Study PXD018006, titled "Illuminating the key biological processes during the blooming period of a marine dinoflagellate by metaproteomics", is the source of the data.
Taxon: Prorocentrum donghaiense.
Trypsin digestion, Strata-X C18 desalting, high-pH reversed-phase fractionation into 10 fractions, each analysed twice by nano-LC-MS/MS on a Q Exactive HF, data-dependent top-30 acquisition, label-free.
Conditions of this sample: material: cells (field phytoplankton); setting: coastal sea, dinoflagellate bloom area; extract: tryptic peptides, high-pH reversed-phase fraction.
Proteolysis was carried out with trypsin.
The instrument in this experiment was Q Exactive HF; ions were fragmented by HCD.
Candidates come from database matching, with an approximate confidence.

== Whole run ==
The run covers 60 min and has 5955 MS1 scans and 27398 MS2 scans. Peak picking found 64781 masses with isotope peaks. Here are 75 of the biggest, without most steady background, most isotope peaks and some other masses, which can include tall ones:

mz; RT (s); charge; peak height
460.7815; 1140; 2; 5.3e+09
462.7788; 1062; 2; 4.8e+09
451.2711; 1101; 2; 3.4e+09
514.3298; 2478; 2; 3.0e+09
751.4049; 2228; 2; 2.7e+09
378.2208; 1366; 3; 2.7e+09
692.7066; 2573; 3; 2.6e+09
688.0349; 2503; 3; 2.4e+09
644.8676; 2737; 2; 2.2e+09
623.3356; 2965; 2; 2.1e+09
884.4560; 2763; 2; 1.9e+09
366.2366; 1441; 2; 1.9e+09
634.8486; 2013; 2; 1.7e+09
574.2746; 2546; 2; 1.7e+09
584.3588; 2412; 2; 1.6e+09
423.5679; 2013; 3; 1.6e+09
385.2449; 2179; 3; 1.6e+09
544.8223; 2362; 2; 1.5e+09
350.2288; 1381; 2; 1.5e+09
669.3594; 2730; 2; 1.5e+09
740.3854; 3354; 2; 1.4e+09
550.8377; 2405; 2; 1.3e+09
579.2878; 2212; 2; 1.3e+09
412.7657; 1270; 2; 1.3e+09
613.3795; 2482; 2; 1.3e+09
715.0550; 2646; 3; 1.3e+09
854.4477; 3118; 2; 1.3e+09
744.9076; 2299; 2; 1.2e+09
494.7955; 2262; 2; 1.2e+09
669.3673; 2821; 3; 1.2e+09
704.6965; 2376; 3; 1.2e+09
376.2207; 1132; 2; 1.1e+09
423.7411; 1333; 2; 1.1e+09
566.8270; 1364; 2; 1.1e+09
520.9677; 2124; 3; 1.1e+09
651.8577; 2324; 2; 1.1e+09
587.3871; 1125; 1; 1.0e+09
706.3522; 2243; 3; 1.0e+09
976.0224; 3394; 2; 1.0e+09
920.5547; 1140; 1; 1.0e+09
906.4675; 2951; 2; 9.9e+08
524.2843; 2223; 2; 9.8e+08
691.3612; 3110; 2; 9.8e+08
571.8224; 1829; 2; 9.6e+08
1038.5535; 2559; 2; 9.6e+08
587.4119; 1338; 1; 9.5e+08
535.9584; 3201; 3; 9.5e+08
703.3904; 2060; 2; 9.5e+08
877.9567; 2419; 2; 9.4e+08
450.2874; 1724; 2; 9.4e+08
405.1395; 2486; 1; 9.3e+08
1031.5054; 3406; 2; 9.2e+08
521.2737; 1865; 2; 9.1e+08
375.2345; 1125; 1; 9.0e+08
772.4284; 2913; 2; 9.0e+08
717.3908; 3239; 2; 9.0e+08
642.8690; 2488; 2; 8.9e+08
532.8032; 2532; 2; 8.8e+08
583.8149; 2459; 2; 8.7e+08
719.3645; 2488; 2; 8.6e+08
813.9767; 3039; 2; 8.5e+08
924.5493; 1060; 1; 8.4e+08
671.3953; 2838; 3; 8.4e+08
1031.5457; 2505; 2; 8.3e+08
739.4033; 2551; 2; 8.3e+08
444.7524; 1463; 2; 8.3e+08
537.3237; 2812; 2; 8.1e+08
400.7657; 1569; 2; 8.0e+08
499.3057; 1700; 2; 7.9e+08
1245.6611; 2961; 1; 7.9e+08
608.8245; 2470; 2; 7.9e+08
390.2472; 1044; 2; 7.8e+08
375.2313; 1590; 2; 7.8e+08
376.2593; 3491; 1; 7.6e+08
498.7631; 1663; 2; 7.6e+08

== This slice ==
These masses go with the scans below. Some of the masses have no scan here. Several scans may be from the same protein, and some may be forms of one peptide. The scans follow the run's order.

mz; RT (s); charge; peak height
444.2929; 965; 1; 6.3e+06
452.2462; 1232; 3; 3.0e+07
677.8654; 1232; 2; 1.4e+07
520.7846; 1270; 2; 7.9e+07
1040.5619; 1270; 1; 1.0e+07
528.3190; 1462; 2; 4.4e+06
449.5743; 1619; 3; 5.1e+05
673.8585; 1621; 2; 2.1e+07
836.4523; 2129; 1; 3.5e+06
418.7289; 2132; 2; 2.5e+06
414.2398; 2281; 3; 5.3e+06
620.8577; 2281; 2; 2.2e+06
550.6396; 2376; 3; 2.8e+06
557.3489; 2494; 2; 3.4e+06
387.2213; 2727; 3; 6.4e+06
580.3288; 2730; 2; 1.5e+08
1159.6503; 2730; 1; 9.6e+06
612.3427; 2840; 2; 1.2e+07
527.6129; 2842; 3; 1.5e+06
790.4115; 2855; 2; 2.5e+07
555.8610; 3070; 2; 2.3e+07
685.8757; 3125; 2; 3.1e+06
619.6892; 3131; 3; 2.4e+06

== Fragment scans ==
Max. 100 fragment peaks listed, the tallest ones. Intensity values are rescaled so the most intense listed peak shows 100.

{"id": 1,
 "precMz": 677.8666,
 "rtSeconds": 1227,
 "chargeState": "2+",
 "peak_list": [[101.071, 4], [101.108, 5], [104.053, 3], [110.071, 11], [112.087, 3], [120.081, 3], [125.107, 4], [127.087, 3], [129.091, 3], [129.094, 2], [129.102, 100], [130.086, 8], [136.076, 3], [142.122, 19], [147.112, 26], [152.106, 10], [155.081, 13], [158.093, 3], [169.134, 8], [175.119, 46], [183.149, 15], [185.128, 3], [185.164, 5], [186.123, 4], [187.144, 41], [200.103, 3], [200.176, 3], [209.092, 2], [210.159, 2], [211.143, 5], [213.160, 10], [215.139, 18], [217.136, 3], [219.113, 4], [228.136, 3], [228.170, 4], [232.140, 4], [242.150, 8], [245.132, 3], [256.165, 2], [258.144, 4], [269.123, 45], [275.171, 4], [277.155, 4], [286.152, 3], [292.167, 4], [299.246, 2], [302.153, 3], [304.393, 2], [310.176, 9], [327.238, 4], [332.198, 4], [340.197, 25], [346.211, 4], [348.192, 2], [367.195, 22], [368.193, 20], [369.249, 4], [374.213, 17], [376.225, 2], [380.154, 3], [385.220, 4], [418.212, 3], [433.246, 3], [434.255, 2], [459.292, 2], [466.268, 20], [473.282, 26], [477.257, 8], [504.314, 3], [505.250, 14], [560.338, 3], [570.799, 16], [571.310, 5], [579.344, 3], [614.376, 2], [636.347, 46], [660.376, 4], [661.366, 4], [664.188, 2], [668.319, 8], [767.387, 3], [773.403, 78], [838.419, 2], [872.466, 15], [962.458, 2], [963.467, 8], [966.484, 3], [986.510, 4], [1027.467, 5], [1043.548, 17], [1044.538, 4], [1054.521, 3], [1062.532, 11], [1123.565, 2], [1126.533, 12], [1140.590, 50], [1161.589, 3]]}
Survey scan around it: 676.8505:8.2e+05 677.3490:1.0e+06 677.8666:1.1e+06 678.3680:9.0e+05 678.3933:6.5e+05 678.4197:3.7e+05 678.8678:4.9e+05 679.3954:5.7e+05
Suggested sequence: LTPGNVHYVAQR
Estimated confidence: high
Peak identities:
* 101.071 = Q immonium
* 110.071 = H immonium
* 112.087 = R-NH3 immonium
* 136.076 = Y immonium
* 158.093 = y1-NH3
* 175.119 = y1
* 187.144 = a2
* 215.139 = b2
* 269.123 = internal PGN
* 286.152 = y2-NH3
* 368.193 = internal PGNV
* 374.213 = y3
* 473.282 = y4
* 505.250 = internal PGNVH
* 570.799 = y10++
* 636.347 = y5
* 668.319 = internal PGNVHY
* 773.403 = y6
* 872.466 = y7
* 986.510 = y8
* 1043.548 = y9
* 1123.565 = y10-NH3
* 1140.590 = y10

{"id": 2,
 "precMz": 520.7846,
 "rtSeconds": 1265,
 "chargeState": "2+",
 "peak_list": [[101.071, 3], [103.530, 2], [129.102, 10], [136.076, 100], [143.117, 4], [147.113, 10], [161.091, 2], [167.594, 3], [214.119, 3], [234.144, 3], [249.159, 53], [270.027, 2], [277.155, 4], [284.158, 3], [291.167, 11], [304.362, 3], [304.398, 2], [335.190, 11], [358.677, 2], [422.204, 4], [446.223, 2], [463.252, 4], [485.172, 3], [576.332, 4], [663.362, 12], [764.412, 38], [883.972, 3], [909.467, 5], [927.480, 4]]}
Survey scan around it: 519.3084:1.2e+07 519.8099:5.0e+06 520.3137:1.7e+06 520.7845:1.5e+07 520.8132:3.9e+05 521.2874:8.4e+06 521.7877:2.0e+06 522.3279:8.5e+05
Suggested sequence: LYTSLQTSK
Estimated confidence: high
Peak identities:
* 101.071 = Q immonium
* 129.102 = y1-H2O
* 136.076 = Y immonium
* 147.113 = y1
* 234.144 = y2
* 249.159 = a2
* 277.155 = b2
* 335.190 = y3
* 446.223 = y4-NH3
* 463.252 = y4
* 576.332 = y5
* 663.362 = y6
* 764.412 = y7
* 909.467 = y8-H2O
* 927.480 = y8

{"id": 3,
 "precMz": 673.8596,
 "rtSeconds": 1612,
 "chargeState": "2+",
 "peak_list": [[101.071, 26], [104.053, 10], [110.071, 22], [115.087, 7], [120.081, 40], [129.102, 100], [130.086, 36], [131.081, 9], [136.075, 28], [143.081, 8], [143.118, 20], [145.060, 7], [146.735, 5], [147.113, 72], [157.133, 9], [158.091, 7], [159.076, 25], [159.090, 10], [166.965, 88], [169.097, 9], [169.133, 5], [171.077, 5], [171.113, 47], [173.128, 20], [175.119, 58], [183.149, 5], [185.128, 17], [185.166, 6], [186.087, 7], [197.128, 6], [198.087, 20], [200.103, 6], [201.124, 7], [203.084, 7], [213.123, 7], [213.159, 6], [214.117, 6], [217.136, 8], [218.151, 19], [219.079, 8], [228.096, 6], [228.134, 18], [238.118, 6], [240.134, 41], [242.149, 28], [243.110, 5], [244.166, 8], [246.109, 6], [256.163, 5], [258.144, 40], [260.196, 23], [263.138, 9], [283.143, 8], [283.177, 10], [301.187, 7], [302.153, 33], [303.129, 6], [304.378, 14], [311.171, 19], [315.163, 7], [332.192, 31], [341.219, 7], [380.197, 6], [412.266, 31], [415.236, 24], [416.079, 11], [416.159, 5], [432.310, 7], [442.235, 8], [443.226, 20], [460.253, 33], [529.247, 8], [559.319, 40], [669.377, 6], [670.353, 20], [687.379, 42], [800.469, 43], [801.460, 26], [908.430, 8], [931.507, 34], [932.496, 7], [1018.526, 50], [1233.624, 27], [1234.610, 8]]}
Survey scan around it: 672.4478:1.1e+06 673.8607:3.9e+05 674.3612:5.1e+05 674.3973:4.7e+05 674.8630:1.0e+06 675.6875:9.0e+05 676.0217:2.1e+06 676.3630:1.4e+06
Suggested sequence: IGSASMLQVQNAK
Estimated confidence: high
Peak identities:
* 101.071 = Q immonium
* 104.053 = M immonium
* 129.102 = y1-H2O
* 130.086 = y1-NH3
* 131.081 = internal SA-CO
* 143.118 = a2
* 145.060 = internal GS
* 147.113 = y1
* 158.091 = internal NA-CO
* 159.076 = internal SA
* 171.113 = b2
* 186.087 = internal NA
* 201.124 = y2-NH3
* 218.151 = y2
* 219.079 = internal SM
* 228.096 = internal SAS-H2O
* 228.134 = internal QV
* 240.134 = b3-H2O
* 242.149 = internal LQ
* 243.110 = internal QN
* 246.109 = internal SAS
* 258.144 = b3
* 303.129 = internal GSAS
* 311.171 = b4-H2O
* 315.163 = y3-NH3
* 332.192 = y3
* 341.219 = internal LQV
* 443.226 = y4-NH3
* 460.253 = y4
* 529.247 = b6-H2O
* 559.319 = y5
* 670.353 = y6-NH3
* 687.379 = y6
* 800.469 = y7
* 931.507 = y8
* 1018.526 = y9
* 1233.624 = y12

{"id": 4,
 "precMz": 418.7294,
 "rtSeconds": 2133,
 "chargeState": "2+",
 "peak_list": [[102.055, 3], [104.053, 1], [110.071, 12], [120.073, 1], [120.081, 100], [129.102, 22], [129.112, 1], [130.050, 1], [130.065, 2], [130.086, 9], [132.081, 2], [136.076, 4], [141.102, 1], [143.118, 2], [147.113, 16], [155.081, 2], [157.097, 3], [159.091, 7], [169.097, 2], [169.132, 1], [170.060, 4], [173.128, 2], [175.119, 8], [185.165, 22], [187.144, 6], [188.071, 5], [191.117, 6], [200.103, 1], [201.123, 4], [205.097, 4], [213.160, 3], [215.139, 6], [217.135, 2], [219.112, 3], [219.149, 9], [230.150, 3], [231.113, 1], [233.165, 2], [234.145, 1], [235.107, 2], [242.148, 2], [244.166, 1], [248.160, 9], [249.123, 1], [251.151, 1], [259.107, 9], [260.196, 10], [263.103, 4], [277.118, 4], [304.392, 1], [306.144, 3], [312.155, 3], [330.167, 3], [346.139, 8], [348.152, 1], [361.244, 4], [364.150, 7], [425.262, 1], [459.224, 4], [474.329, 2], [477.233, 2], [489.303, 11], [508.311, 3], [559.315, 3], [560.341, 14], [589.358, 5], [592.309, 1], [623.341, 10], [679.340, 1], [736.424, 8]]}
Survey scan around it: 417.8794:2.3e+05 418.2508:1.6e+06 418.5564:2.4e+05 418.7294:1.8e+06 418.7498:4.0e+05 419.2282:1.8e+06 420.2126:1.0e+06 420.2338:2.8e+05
Suggested sequence: (ac)-SFAAGLTK
Estimated confidence: high
Peak identities:
* 102.055 = a1
* 120.081 = F immonium
* 129.102 = y1-H2O
* 130.050 = b1
* 130.086 = y1-NH3
* 147.113 = y1
* 187.144 = internal LT-CO
* 191.117 = internal FA-CO
* 200.103 = internal AAG
* 201.123 = y4-NH3++
* 215.139 = internal LT
* 219.112 = internal FA
* 230.150 = y2-H2O
* 242.148 = internal AGL
* 248.160 = y2
* 249.123 = a2
* 259.107 = b2-H2O
* 277.118 = b2
* 348.152 = b3
* 361.244 = y3
* 489.303 = y5
* 560.341 = y6

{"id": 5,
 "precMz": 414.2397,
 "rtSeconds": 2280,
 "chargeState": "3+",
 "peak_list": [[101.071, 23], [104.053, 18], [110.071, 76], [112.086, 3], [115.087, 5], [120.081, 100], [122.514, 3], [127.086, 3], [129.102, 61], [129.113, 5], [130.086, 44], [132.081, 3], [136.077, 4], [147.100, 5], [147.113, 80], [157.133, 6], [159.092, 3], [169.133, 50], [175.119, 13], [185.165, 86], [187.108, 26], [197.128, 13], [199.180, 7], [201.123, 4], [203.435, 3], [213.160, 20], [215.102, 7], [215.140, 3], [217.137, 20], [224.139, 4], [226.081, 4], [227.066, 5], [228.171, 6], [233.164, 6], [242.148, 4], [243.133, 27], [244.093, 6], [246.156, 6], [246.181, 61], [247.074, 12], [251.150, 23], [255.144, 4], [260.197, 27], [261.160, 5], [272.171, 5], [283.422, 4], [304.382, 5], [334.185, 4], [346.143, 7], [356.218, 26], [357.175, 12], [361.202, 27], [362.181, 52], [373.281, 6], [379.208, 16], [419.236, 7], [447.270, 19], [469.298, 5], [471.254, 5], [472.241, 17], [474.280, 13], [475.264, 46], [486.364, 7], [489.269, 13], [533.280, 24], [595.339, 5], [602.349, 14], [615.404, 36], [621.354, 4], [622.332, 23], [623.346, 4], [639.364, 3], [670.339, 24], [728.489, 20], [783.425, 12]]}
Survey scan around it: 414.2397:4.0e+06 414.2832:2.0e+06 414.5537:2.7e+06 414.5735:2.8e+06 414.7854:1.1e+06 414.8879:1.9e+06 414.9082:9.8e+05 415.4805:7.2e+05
Suggested sequence: QLHLFLQDVK
Estimated confidence: high
Peak identities:
* 101.071 = a1
* 110.071 = H immonium
* 120.081 = F immonium
* 129.102 = y1-H2O
* 130.086 = y1-NH3
* 147.113 = y1
* 187.108 = internal DV-CO
* 215.102 = internal DV
* 224.139 = b2-H2O
* 228.171 = y2-H2O
* 233.164 = internal LF-CO
* 242.148 = b2
* 244.093 = internal QD
* 246.181 = y2
* 251.150 = internal LH
* 261.160 = internal LF
* 357.175 = internal LQD
* 361.202 = y3
* 362.181 = b3-NH3
* 379.208 = b3
* 471.254 = y4-H2O
* 472.241 = y4-NH3
* 474.280 = b4-H2O
* 475.264 = b4-NH3
* 489.269 = y4
* 602.349 = y5
* 621.354 = b5-H2O
* 622.332 = b5-NH3
* 639.364 = b5

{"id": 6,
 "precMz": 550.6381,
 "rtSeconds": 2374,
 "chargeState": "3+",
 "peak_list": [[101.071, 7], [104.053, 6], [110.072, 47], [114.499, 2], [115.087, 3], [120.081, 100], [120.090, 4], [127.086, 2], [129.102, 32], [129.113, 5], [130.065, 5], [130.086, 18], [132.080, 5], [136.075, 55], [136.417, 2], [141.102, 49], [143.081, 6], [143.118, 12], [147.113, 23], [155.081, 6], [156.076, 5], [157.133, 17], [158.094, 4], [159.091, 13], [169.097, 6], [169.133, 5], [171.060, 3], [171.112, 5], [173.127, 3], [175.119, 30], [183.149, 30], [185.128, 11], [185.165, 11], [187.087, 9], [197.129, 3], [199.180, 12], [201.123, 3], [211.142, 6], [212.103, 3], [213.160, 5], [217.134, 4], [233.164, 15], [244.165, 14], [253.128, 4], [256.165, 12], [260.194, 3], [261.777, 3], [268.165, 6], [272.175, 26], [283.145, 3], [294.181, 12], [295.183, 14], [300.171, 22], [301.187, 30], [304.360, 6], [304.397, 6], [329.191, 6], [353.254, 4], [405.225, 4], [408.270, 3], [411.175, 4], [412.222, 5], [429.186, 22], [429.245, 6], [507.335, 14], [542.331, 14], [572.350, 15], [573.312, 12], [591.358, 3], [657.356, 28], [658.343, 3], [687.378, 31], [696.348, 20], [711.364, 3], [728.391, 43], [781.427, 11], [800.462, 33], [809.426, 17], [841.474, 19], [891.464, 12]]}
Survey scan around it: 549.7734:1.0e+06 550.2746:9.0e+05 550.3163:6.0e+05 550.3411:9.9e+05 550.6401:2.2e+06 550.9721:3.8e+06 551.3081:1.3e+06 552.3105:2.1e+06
Suggested sequence: YQHPIGILADLQGPK
Estimated confidence: high
Peak identities:
* 101.071 = Q immonium
* 110.072 = H immonium
* 129.102 = y1-H2O
* 130.086 = y1-NH3
* 136.075 = Y immonium
* 147.113 = y1
* 244.165 = y2
* 268.165 = internal PIG
* 301.187 = y3
* 405.225 = b7++
* 411.175 = b3-H2O
* 412.222 = y4-NH3
* 429.186 = b3
* 429.245 = y4
* 542.331 = y5
* 657.356 = y6
* 696.348 = b6
* 711.364 = y7-NH3
* 728.391 = y7
* 809.426 = b7
* 841.474 = y8

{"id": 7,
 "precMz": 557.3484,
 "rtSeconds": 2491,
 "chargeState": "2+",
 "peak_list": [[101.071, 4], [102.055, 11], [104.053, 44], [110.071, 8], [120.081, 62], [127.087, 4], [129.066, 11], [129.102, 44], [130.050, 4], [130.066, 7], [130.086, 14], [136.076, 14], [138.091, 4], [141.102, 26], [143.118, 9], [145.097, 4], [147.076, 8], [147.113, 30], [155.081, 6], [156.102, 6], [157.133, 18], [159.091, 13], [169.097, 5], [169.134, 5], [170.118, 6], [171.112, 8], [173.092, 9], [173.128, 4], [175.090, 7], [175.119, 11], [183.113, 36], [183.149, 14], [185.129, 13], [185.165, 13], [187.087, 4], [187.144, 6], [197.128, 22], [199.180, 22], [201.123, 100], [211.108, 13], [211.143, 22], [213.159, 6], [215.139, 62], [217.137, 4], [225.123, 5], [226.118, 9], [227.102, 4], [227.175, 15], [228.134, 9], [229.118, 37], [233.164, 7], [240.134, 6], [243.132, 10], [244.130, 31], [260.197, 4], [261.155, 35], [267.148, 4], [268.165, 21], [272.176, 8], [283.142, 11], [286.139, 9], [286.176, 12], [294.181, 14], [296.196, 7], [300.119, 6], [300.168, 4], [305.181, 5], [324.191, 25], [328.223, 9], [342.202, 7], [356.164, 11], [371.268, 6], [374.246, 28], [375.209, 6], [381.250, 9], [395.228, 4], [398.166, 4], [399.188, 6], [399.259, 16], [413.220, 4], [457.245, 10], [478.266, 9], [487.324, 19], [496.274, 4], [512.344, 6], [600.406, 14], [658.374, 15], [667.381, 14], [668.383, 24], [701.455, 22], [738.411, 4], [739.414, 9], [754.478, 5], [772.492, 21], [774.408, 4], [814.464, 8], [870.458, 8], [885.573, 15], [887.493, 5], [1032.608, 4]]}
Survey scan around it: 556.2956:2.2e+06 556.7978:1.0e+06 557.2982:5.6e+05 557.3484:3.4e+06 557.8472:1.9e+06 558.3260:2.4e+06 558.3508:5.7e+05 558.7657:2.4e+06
Suggested sequence: EVLATLILNK
Estimated confidence: high
Peak identities:
* 102.055 = a1
* 129.102 = y1-H2O
* 130.086 = y1-NH3
* 147.113 = y1
* 201.123 = a2
* 211.108 = b2-H2O
* 229.118 = b2
* 244.130 = y2-NH3
* 261.155 = y2
* 268.165 = internal LAT-H2O
* 286.176 = internal LAT
* 324.191 = b3-H2O
* 328.223 = internal TLI
* 342.202 = b3
* 395.228 = b4-H2O
* 399.259 = internal LATL
* 487.324 = y4
* 496.274 = b5-H2O
* 600.406 = y5
* 701.455 = y6
* 754.478 = y7-H2O
* 772.492 = y7
* 885.573 = y8

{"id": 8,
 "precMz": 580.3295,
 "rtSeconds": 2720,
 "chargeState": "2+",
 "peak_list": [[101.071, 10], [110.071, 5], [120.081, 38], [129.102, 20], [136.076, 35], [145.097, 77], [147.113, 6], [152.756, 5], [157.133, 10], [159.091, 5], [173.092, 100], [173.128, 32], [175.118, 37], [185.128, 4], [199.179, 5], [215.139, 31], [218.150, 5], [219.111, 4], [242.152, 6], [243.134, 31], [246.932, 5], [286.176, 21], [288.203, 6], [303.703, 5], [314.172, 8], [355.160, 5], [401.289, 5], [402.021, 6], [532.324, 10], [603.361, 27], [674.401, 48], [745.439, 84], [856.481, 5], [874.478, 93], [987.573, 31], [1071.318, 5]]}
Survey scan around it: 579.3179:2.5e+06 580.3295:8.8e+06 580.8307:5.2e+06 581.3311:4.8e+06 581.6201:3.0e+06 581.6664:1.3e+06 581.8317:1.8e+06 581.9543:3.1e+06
Suggested sequence: TAIEAAAMLLR
Estimated confidence: high
Peak identities:
* 145.097 = a2
* 157.133 = internal AI-CO
* 173.092 = b2
* 175.118 = y1
* 185.128 = internal AI
* 215.139 = internal IE-CO
* 243.134 = internal IE
* 286.176 = b3
* 288.203 = y2
* 314.172 = internal AIE
* 401.289 = y3
* 532.324 = y4
* 603.361 = y5
* 674.401 = y6
* 745.439 = y7
* 856.481 = y8-H2O
* 874.478 = y8
* 987.573 = y9

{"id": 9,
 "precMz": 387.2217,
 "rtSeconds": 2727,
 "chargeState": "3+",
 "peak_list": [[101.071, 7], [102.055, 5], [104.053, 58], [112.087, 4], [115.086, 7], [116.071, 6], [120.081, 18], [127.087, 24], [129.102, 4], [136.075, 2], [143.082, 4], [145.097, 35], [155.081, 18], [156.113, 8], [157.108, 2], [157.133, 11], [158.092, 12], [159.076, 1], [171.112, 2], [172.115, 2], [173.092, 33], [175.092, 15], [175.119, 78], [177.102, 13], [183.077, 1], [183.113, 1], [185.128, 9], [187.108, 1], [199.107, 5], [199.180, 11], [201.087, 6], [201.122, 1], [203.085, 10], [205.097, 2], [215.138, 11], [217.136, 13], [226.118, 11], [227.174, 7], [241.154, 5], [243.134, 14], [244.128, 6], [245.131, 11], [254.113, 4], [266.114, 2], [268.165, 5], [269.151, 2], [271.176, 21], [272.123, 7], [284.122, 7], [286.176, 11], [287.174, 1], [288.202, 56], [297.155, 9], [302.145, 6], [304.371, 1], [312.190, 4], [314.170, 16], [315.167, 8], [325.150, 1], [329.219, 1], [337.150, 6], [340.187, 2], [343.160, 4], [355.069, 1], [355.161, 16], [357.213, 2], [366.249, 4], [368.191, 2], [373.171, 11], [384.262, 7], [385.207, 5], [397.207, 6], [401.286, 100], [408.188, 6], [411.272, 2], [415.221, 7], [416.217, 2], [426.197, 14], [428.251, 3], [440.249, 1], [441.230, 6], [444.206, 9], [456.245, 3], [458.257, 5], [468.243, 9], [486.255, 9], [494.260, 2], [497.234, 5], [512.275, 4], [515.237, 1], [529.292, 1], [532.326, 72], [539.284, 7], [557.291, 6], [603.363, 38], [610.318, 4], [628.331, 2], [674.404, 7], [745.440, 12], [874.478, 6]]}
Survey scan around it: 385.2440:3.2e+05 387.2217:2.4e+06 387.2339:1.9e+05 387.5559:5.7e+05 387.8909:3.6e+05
The same neutral mass as scan 8, in a different charge state and at about the same time. Recurring here: scan 8's y1, y2, y3, y4, y5, y6, y7 and y8.
Suggested sequence: TAIEAAAMLLR
Estimated confidence: high
Peak identities:
* 102.055 = E immonium
* 104.053 = M immonium
* 112.087 = R-NH3 immonium
* 115.086 = internal AA-CO
* 143.082 = internal AA
* 145.097 = a2
* 155.081 = b2-H2O
* 157.108 = y1-H2O
* 157.133 = internal AI-CO
* 158.092 = y1-NH3
* 173.092 = b2
* 175.119 = y1
* 183.077 = internal EA-H2O
* 185.128 = internal AI
* 199.180 = internal LL-CO
* 201.087 = internal EA
* 203.085 = internal AM
* 215.138 = internal IE-CO
* 217.136 = internal ML-CO
* 227.174 = internal LL
* 243.134 = internal IE
* 245.131 = internal ML
* 254.113 = internal EAA-H2O
* 268.165 = b3-H2O
* 271.176 = y2-NH3
* 272.123 = internal EAA
* 286.176 = b3
* 288.202 = y2
* 314.170 = internal AIE
* 343.160 = internal EAAA
* 384.262 = y3-NH3
* 385.207 = internal AIEA
* 397.207 = b4-H2O
* 401.286 = y3
* 415.221 = b4
* 458.257 = a5
* 468.243 = b5-H2O
* 486.255 = b5
* 532.326 = y4
* 539.284 = b6-H2O
* 557.291 = b6
* 603.363 = y5
* 610.318 = b7-H2O
* 628.331 = b7
* 674.404 = y6
* 745.440 = y7
* 874.478 = y8

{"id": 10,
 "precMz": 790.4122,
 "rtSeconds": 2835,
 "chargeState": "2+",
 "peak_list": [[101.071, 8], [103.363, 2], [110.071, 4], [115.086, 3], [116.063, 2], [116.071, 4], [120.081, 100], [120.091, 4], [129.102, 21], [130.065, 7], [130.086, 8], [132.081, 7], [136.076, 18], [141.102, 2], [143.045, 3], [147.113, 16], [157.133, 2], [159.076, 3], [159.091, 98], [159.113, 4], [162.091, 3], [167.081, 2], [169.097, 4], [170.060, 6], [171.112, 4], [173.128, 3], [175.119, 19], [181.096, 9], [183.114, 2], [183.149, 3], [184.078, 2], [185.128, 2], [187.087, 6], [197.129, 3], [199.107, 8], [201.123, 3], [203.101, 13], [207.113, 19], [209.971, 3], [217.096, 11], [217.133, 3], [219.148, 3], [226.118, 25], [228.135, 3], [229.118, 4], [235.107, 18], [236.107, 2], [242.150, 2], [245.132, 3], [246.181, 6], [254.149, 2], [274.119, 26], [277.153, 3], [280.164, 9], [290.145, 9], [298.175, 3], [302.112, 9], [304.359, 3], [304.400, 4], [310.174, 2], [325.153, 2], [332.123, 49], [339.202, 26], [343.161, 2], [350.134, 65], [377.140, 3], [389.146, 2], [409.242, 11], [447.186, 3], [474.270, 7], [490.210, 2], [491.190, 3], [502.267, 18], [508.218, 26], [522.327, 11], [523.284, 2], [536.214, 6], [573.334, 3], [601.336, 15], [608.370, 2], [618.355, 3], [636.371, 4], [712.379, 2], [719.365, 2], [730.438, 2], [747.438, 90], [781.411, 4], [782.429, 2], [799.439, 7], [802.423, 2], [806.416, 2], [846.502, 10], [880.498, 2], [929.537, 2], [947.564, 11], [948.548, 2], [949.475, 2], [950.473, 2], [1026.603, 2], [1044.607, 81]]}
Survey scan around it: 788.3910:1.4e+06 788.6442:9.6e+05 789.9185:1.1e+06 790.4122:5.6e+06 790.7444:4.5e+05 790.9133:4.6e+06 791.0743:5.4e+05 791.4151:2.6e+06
Suggested sequence: FSDWPTVPQLYVK
Estimated confidence: high
Peak identities:
* 101.071 = Q immonium
* 120.081 = F immonium
* 129.102 = y1-H2O
* 130.086 = y1-NH3
* 136.076 = Y immonium
* 147.113 = y1
* 159.091 = W immonium
* 171.112 = internal PT-CO
* 173.128 = internal TV-CO
* 181.096 = internal PT-H2O
* 183.114 = internal TV-H2O
* 197.129 = internal VP
* 199.107 = internal PT
* 201.123 = internal TV
* 207.113 = a2
* 217.096 = b2-H2O
* 226.118 = internal PQ
* 235.107 = b2
* 242.150 = internal QL
* 246.181 = y2
* 274.119 = internal DW-CO
* 277.153 = internal LY
* 280.164 = internal PTV-H2O
* 298.175 = internal PTV
* 302.112 = internal DW
* 332.123 = b3-H2O
* 339.202 = internal PQL
* 350.134 = b3
* 389.146 = internal SDW
* 409.242 = y3
* 502.267 = internal PQLY
* 508.218 = a4
* 522.327 = y4
* 523.284 = internal PTVPQ
* 536.214 = b4
* 601.336 = internal PQLYV
* 636.371 = internal PTVPQL
* 747.438 = y6
* 781.411 = p-H2O++
* 846.502 = y7
* 929.537 = y8-H2O
* 947.564 = y8
* 1026.603 = y9-H2O
* 1044.607 = y9

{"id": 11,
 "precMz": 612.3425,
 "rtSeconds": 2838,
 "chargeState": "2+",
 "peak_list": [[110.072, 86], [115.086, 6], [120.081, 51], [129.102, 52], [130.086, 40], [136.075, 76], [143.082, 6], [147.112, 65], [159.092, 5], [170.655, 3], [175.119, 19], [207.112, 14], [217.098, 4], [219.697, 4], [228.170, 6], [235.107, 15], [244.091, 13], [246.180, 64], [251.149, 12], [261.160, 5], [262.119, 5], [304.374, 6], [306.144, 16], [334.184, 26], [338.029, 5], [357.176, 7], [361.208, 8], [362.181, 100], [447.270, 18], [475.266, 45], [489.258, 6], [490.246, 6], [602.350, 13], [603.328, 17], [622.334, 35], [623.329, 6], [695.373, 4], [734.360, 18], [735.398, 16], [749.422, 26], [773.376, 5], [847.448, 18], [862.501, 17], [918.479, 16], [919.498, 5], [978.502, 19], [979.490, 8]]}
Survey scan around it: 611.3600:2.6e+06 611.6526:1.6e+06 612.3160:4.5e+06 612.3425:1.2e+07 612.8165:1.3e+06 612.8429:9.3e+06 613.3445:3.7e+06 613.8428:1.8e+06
Compared with scan 5, the neutral mass is about 17.03 Da lighter. Shared peaks include that scan's y1, y2, y3 and y5. Shifted by that mass: that scan's b3 to 362.181, b5 to 622.334.
Suggested sequence: (pyro)-QLHLFLQDVK
Estimated confidence: high
Peak identities:
* 110.072 = H immonium
* 120.081 = F immonium
* 129.102 = y1-H2O
* 130.086 = y1-NH3
* 147.112 = y1
* 207.112 = b2-H2O
* 228.170 = y2-H2O
* 244.091 = internal QD
* 246.180 = y2
* 251.149 = internal LH
* 261.160 = internal LF
* 334.184 = a3
* 357.176 = internal LQD
* 361.208 = y3
* 362.181 = b3
* 447.270 = a4
* 475.266 = b4
* 602.350 = y5
* 622.334 = b5
* 749.422 = y6
* 862.501 = y7
* 978.502 = b8

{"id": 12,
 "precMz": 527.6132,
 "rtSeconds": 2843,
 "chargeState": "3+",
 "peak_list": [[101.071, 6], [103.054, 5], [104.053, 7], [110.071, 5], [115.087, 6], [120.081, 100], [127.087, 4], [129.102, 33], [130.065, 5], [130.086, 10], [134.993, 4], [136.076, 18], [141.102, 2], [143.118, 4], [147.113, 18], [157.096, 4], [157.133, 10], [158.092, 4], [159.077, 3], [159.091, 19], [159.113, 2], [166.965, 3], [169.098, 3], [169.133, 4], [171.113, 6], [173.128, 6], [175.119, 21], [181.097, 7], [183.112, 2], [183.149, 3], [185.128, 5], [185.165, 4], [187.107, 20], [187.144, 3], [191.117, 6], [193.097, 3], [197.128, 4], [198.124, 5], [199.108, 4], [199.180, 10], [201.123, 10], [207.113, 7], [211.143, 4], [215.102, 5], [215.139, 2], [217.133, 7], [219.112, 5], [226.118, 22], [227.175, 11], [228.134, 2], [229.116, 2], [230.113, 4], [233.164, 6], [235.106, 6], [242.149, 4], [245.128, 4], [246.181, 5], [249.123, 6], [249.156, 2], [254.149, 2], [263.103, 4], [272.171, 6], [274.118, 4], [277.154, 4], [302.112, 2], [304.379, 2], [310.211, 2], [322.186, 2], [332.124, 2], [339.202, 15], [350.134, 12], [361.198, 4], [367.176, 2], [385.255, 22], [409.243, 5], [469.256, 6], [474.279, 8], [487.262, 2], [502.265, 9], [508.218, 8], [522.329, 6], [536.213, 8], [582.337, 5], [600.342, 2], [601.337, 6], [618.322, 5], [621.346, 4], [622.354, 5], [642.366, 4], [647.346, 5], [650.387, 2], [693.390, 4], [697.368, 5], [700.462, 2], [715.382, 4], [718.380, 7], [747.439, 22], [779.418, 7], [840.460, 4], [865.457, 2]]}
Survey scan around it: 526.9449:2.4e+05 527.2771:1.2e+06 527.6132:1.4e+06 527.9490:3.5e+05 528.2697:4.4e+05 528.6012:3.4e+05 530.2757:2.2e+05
Suggested sequence: FSDWPTVPQLYVK with an M+1 precursor
Estimated confidence: high
Peak identities:
* 101.071 = Q immonium
* 120.081 = F immonium
* 129.102 = y1-H2O
* 130.086 = y1-NH3
* 136.076 = Y immonium
* 147.113 = y1
* 159.091 = W immonium
* 207.113 = a2
* 235.106 = b2
* 246.181 = y2
* 332.124 = b3-H2O
* 339.202 = internal PQL
* 350.134 = b3
* 409.243 = y3
* 474.279 = y8++
* 502.265 = internal PQLY
* 508.218 = a4
* 522.329 = y4
* 536.213 = b4
* 601.337 = internal PQLYV
* 650.387 = y5
* 747.439 = y6

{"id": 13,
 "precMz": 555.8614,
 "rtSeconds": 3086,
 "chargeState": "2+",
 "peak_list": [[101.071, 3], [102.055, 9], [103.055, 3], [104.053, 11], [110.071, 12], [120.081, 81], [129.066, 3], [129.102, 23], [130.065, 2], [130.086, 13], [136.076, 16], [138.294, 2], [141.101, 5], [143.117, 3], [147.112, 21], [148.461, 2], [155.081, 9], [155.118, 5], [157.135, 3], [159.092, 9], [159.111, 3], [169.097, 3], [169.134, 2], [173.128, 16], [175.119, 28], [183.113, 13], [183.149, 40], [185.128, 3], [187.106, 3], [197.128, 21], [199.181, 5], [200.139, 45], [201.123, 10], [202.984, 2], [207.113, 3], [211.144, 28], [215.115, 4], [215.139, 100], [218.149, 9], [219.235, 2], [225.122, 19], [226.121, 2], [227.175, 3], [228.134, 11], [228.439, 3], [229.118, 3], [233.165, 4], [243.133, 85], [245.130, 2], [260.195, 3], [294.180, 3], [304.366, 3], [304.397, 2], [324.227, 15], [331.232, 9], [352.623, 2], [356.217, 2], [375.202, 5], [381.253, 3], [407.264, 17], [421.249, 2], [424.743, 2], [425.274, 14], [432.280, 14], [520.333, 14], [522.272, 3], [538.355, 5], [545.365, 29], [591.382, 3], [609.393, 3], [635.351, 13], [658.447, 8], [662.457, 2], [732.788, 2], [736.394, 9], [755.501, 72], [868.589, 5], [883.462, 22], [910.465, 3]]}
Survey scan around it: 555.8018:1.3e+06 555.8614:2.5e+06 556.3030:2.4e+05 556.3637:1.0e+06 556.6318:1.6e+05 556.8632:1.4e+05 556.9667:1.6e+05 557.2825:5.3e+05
Suggested sequence: ELIPILTIAK
Estimated confidence: low
Alternatives: ELIPILTLAK, low
Peak identities (top candidate):
* 102.055 = a1
* 129.102 = y1-H2O
* 130.086 = y1-NH3
* 147.112 = y1
* 157.135 = internal IA-CO
* 183.149 = internal IP-CO
* 185.128 = internal IA
* 199.181 = internal LI-CO
* 200.139 = y2-H2O
* 201.123 = y2-NH3
* 211.144 = internal IP
* 215.139 = a2
* 218.149 = y2
* 225.122 = b2-H2O
* 227.175 = internal LI
* 243.133 = b2
* 324.227 = internal LIP
* 331.232 = y3
* 356.217 = b3
* 425.274 = internal PILT
* 432.280 = y4
* 538.355 = internal PILTI
* 545.365 = y5
* 609.393 = internal PILTIA
* 658.447 = y6
* 755.501 = y7
* 868.589 = y8

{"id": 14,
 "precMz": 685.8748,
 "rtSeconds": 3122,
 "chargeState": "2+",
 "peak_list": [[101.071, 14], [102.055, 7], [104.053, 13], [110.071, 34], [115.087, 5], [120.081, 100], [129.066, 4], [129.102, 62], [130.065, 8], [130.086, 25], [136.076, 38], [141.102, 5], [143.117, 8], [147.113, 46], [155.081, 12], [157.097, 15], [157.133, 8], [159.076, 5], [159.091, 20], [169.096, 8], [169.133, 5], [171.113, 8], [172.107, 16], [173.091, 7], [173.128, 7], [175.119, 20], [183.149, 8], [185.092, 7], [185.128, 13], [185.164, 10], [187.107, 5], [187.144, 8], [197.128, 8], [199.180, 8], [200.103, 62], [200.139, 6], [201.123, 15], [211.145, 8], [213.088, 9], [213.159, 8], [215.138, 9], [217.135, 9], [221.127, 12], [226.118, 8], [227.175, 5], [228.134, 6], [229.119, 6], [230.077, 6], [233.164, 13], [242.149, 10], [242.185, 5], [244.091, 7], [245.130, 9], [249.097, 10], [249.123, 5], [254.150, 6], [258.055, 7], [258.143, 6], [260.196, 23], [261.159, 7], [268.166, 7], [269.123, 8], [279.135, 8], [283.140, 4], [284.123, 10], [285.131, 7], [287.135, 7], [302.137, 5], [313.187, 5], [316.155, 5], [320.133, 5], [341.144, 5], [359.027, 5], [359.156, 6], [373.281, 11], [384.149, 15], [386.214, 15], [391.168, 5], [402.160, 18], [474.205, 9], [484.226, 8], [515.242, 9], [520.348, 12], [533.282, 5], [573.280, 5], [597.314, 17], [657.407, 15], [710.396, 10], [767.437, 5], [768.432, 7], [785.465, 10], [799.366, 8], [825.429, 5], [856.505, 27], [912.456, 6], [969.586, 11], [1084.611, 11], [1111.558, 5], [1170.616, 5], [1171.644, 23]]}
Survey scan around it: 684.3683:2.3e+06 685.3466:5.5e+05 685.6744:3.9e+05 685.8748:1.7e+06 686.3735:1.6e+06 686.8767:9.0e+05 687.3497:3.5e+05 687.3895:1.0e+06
Suggested sequence: (carb)-GVSDLAQHFLLK
Estimated confidence: fairly high
Peak identities:
* 101.071 = Q immonium
* 110.071 = H immonium
* 120.081 = F immonium
* 129.102 = y1-H2O
* 130.086 = y1-NH3
* 147.113 = y1
* 157.133 = internal LA-CO
* 169.096 = internal VS-H2O
* 172.107 = a2
* 185.128 = internal LA
* 187.107 = internal VS
* 199.180 = internal LL-CO
* 200.103 = b2
* 201.123 = internal DL-CO
* 227.175 = internal LL
* 229.119 = internal DL
* 233.164 = internal FL-CO
* 242.185 = y2-H2O
* 260.196 = y2
* 261.159 = internal FL
* 269.123 = b3-H2O
* 284.123 = internal VSD-H2O
* 287.135 = b3
* 302.137 = internal VSD
* 313.187 = internal LAQ
* 373.281 = y3
* 384.149 = b4-H2O
* 402.160 = b4
* 484.226 = internal AQHF
* 515.242 = b5
* 520.348 = y4
* 657.407 = y5
* 768.432 = y6-NH3
* 785.465 = y6
* 856.505 = y7
* 969.586 = y8
* 1084.611 = y9
* 1111.558 = b10
* 1171.644 = y10

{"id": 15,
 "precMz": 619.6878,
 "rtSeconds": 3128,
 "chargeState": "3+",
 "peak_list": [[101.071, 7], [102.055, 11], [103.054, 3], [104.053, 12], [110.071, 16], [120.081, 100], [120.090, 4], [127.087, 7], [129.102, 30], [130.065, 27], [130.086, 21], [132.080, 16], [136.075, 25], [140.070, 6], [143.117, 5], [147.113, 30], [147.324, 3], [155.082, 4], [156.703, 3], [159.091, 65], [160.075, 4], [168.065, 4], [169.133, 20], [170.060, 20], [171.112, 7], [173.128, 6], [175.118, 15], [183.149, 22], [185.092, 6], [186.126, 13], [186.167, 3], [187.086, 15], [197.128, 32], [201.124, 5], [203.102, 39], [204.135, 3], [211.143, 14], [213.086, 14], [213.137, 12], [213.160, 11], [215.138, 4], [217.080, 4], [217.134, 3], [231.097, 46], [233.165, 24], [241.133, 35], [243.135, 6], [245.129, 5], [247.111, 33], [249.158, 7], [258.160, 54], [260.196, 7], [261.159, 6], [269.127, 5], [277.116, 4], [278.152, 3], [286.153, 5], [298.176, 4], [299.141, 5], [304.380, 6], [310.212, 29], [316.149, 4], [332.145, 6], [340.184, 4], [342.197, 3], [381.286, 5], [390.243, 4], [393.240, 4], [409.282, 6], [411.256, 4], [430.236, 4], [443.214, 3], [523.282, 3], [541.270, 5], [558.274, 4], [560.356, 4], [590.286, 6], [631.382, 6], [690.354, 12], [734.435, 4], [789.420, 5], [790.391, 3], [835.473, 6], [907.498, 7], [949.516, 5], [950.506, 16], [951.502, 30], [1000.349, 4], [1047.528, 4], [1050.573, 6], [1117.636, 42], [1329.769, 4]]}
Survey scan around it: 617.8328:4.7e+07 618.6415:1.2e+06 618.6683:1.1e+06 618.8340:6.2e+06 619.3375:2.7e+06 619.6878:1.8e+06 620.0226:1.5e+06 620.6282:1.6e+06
Suggested sequence: TETPVLVPLFEAAVSKR
Estimated confidence: high
Peak identities:
* 102.055 = E immonium
* 120.081 = F immonium
* 175.118 = y1
* 203.102 = a2
* 213.086 = b2-H2O
* 231.097 = b2
* 298.176 = internal TPV
* 310.212 = internal PVL
* 332.145 = b3
* 390.243 = y3
* 409.282 = internal PVLV
* 411.256 = internal TPVL
* 560.356 = y5
* 631.382 = y6
* 907.498 = y8
* 1117.636 = y10
* 1329.769 = y12

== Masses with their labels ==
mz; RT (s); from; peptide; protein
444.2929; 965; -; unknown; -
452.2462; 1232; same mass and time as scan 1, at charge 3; LTPGNVHYVAQR; Beta-adaptin appendage C-terminal subdomain domain-containing protein (A0ABN9TG42)
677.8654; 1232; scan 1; LTPGNVHYVAQR; Beta-adaptin appendage C-terminal subdomain domain-containing protein (A0ABN9TG42)
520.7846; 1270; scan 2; LYTSLQTSK; Eukaryotic translation initiation factor 3 subunit L (A0ABN9R8X0)
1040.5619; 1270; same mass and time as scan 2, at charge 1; LYTSLQTSK; Eukaryotic translation initiation factor 3 subunit L (A0ABN9R8X0)
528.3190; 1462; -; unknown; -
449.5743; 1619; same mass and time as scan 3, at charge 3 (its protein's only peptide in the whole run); IGSASMLQVQNAK; Uncharacterized protein (A0ABN9PJ64) (rests on one peptide)
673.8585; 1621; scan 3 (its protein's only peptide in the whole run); IGSASMLQVQNAK; Uncharacterized protein (A0ABN9PJ64) (rests on one peptide)
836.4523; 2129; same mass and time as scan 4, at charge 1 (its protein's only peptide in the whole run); (ac)-SFAAGLTK; Uncharacterized protein (A0ABN9VA30) (rests on one peptide)
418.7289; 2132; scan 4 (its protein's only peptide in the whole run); (ac)-SFAAGLTK; Uncharacterized protein (A0ABN9VA30) (rests on one peptide)
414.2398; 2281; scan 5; QLHLFLQDVK; Eukaryotic translation initiation factor 3 subunit L (A0ABN9R8X0)
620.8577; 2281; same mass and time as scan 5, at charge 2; QLHLFLQDVK; Eukaryotic translation initiation factor 3 subunit L (A0ABN9R8X0)
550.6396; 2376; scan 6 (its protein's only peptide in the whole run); YQHPIGILADLQGPK; Pyruvate kinase (A0ABN9SX25) (rests on one peptide)
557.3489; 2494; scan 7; EVLATLILNK; Uncharacterized protein (A0ABN9UD93)
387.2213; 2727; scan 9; TAIEAAAMLLR; T-complex protein 1 subunit gamma (A0ABN9T8B0)
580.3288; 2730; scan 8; TAIEAAAMLLR; T-complex protein 1 subunit gamma (A0ABN9T8B0)
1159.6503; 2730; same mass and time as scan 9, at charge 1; TAIEAAAMLLR; T-complex protein 1 subunit gamma (A0ABN9T8B0)
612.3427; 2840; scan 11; (pyro)-QLHLFLQDVK; Eukaryotic translation initiation factor 3 subunit L (A0ABN9R8X0)
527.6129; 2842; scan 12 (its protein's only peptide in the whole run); FSDWPTVPQLYVK with an M+1 precursor; Glutaredoxin domain-containing protein (A0ABN9XHZ3) (rests on one peptide)
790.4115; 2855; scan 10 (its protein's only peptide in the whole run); FSDWPTVPQLYVK; Glutaredoxin domain-containing protein (A0ABN9XHZ3) (rests on one peptide)
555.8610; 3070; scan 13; ELIPILTIAK (I or L uncertain); Uncharacterized protein (A0ABN9UD93)
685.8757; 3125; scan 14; (carb)-GVSDLAQHFLLK; T-complex protein 1 subunit gamma (A0ABN9T8B0)
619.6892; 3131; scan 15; TETPVLVPLFEAAVSKR; Beta-adaptin appendage C-terminal subdomain domain-containing protein (A0ABN9TG42)

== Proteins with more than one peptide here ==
- Scans 1 and 15: 2 peptides of Beta-adaptin appendage C-terminal subdomain domain-containing protein (PCOR1329_LOCUS38808, A0ABN9TG42, Prorocentrum cordatum). These scans cover residues 194-205 and 245-261 of its 265 residues.
- Scans 2, 5 and 11: 2 peptides of Eukaryotic translation initiation factor 3 subunit L (PCOR1329_LOCUS17706, A0ABN9R8X0, Prorocentrum cordatum). These scans cover residues 409-418 and 432-440 of its 593 residues.
- Scans 7 and 13: 2 peptides of Uncharacterized protein (PCOR1329_LOCUS47556, A0ABN9UD93, Prorocentrum cordatum). These scans cover residues 374-383 and 399-408 of its 687 residues.
- Scans 8, 9 and 14: 2 peptides of T-complex protein 1 subunit gamma (PCOR1329_LOCUS36525, A0ABN9T8B0, Prorocentrum cordatum). These scans cover residues 170-181 and 383-393 of its 429 residues.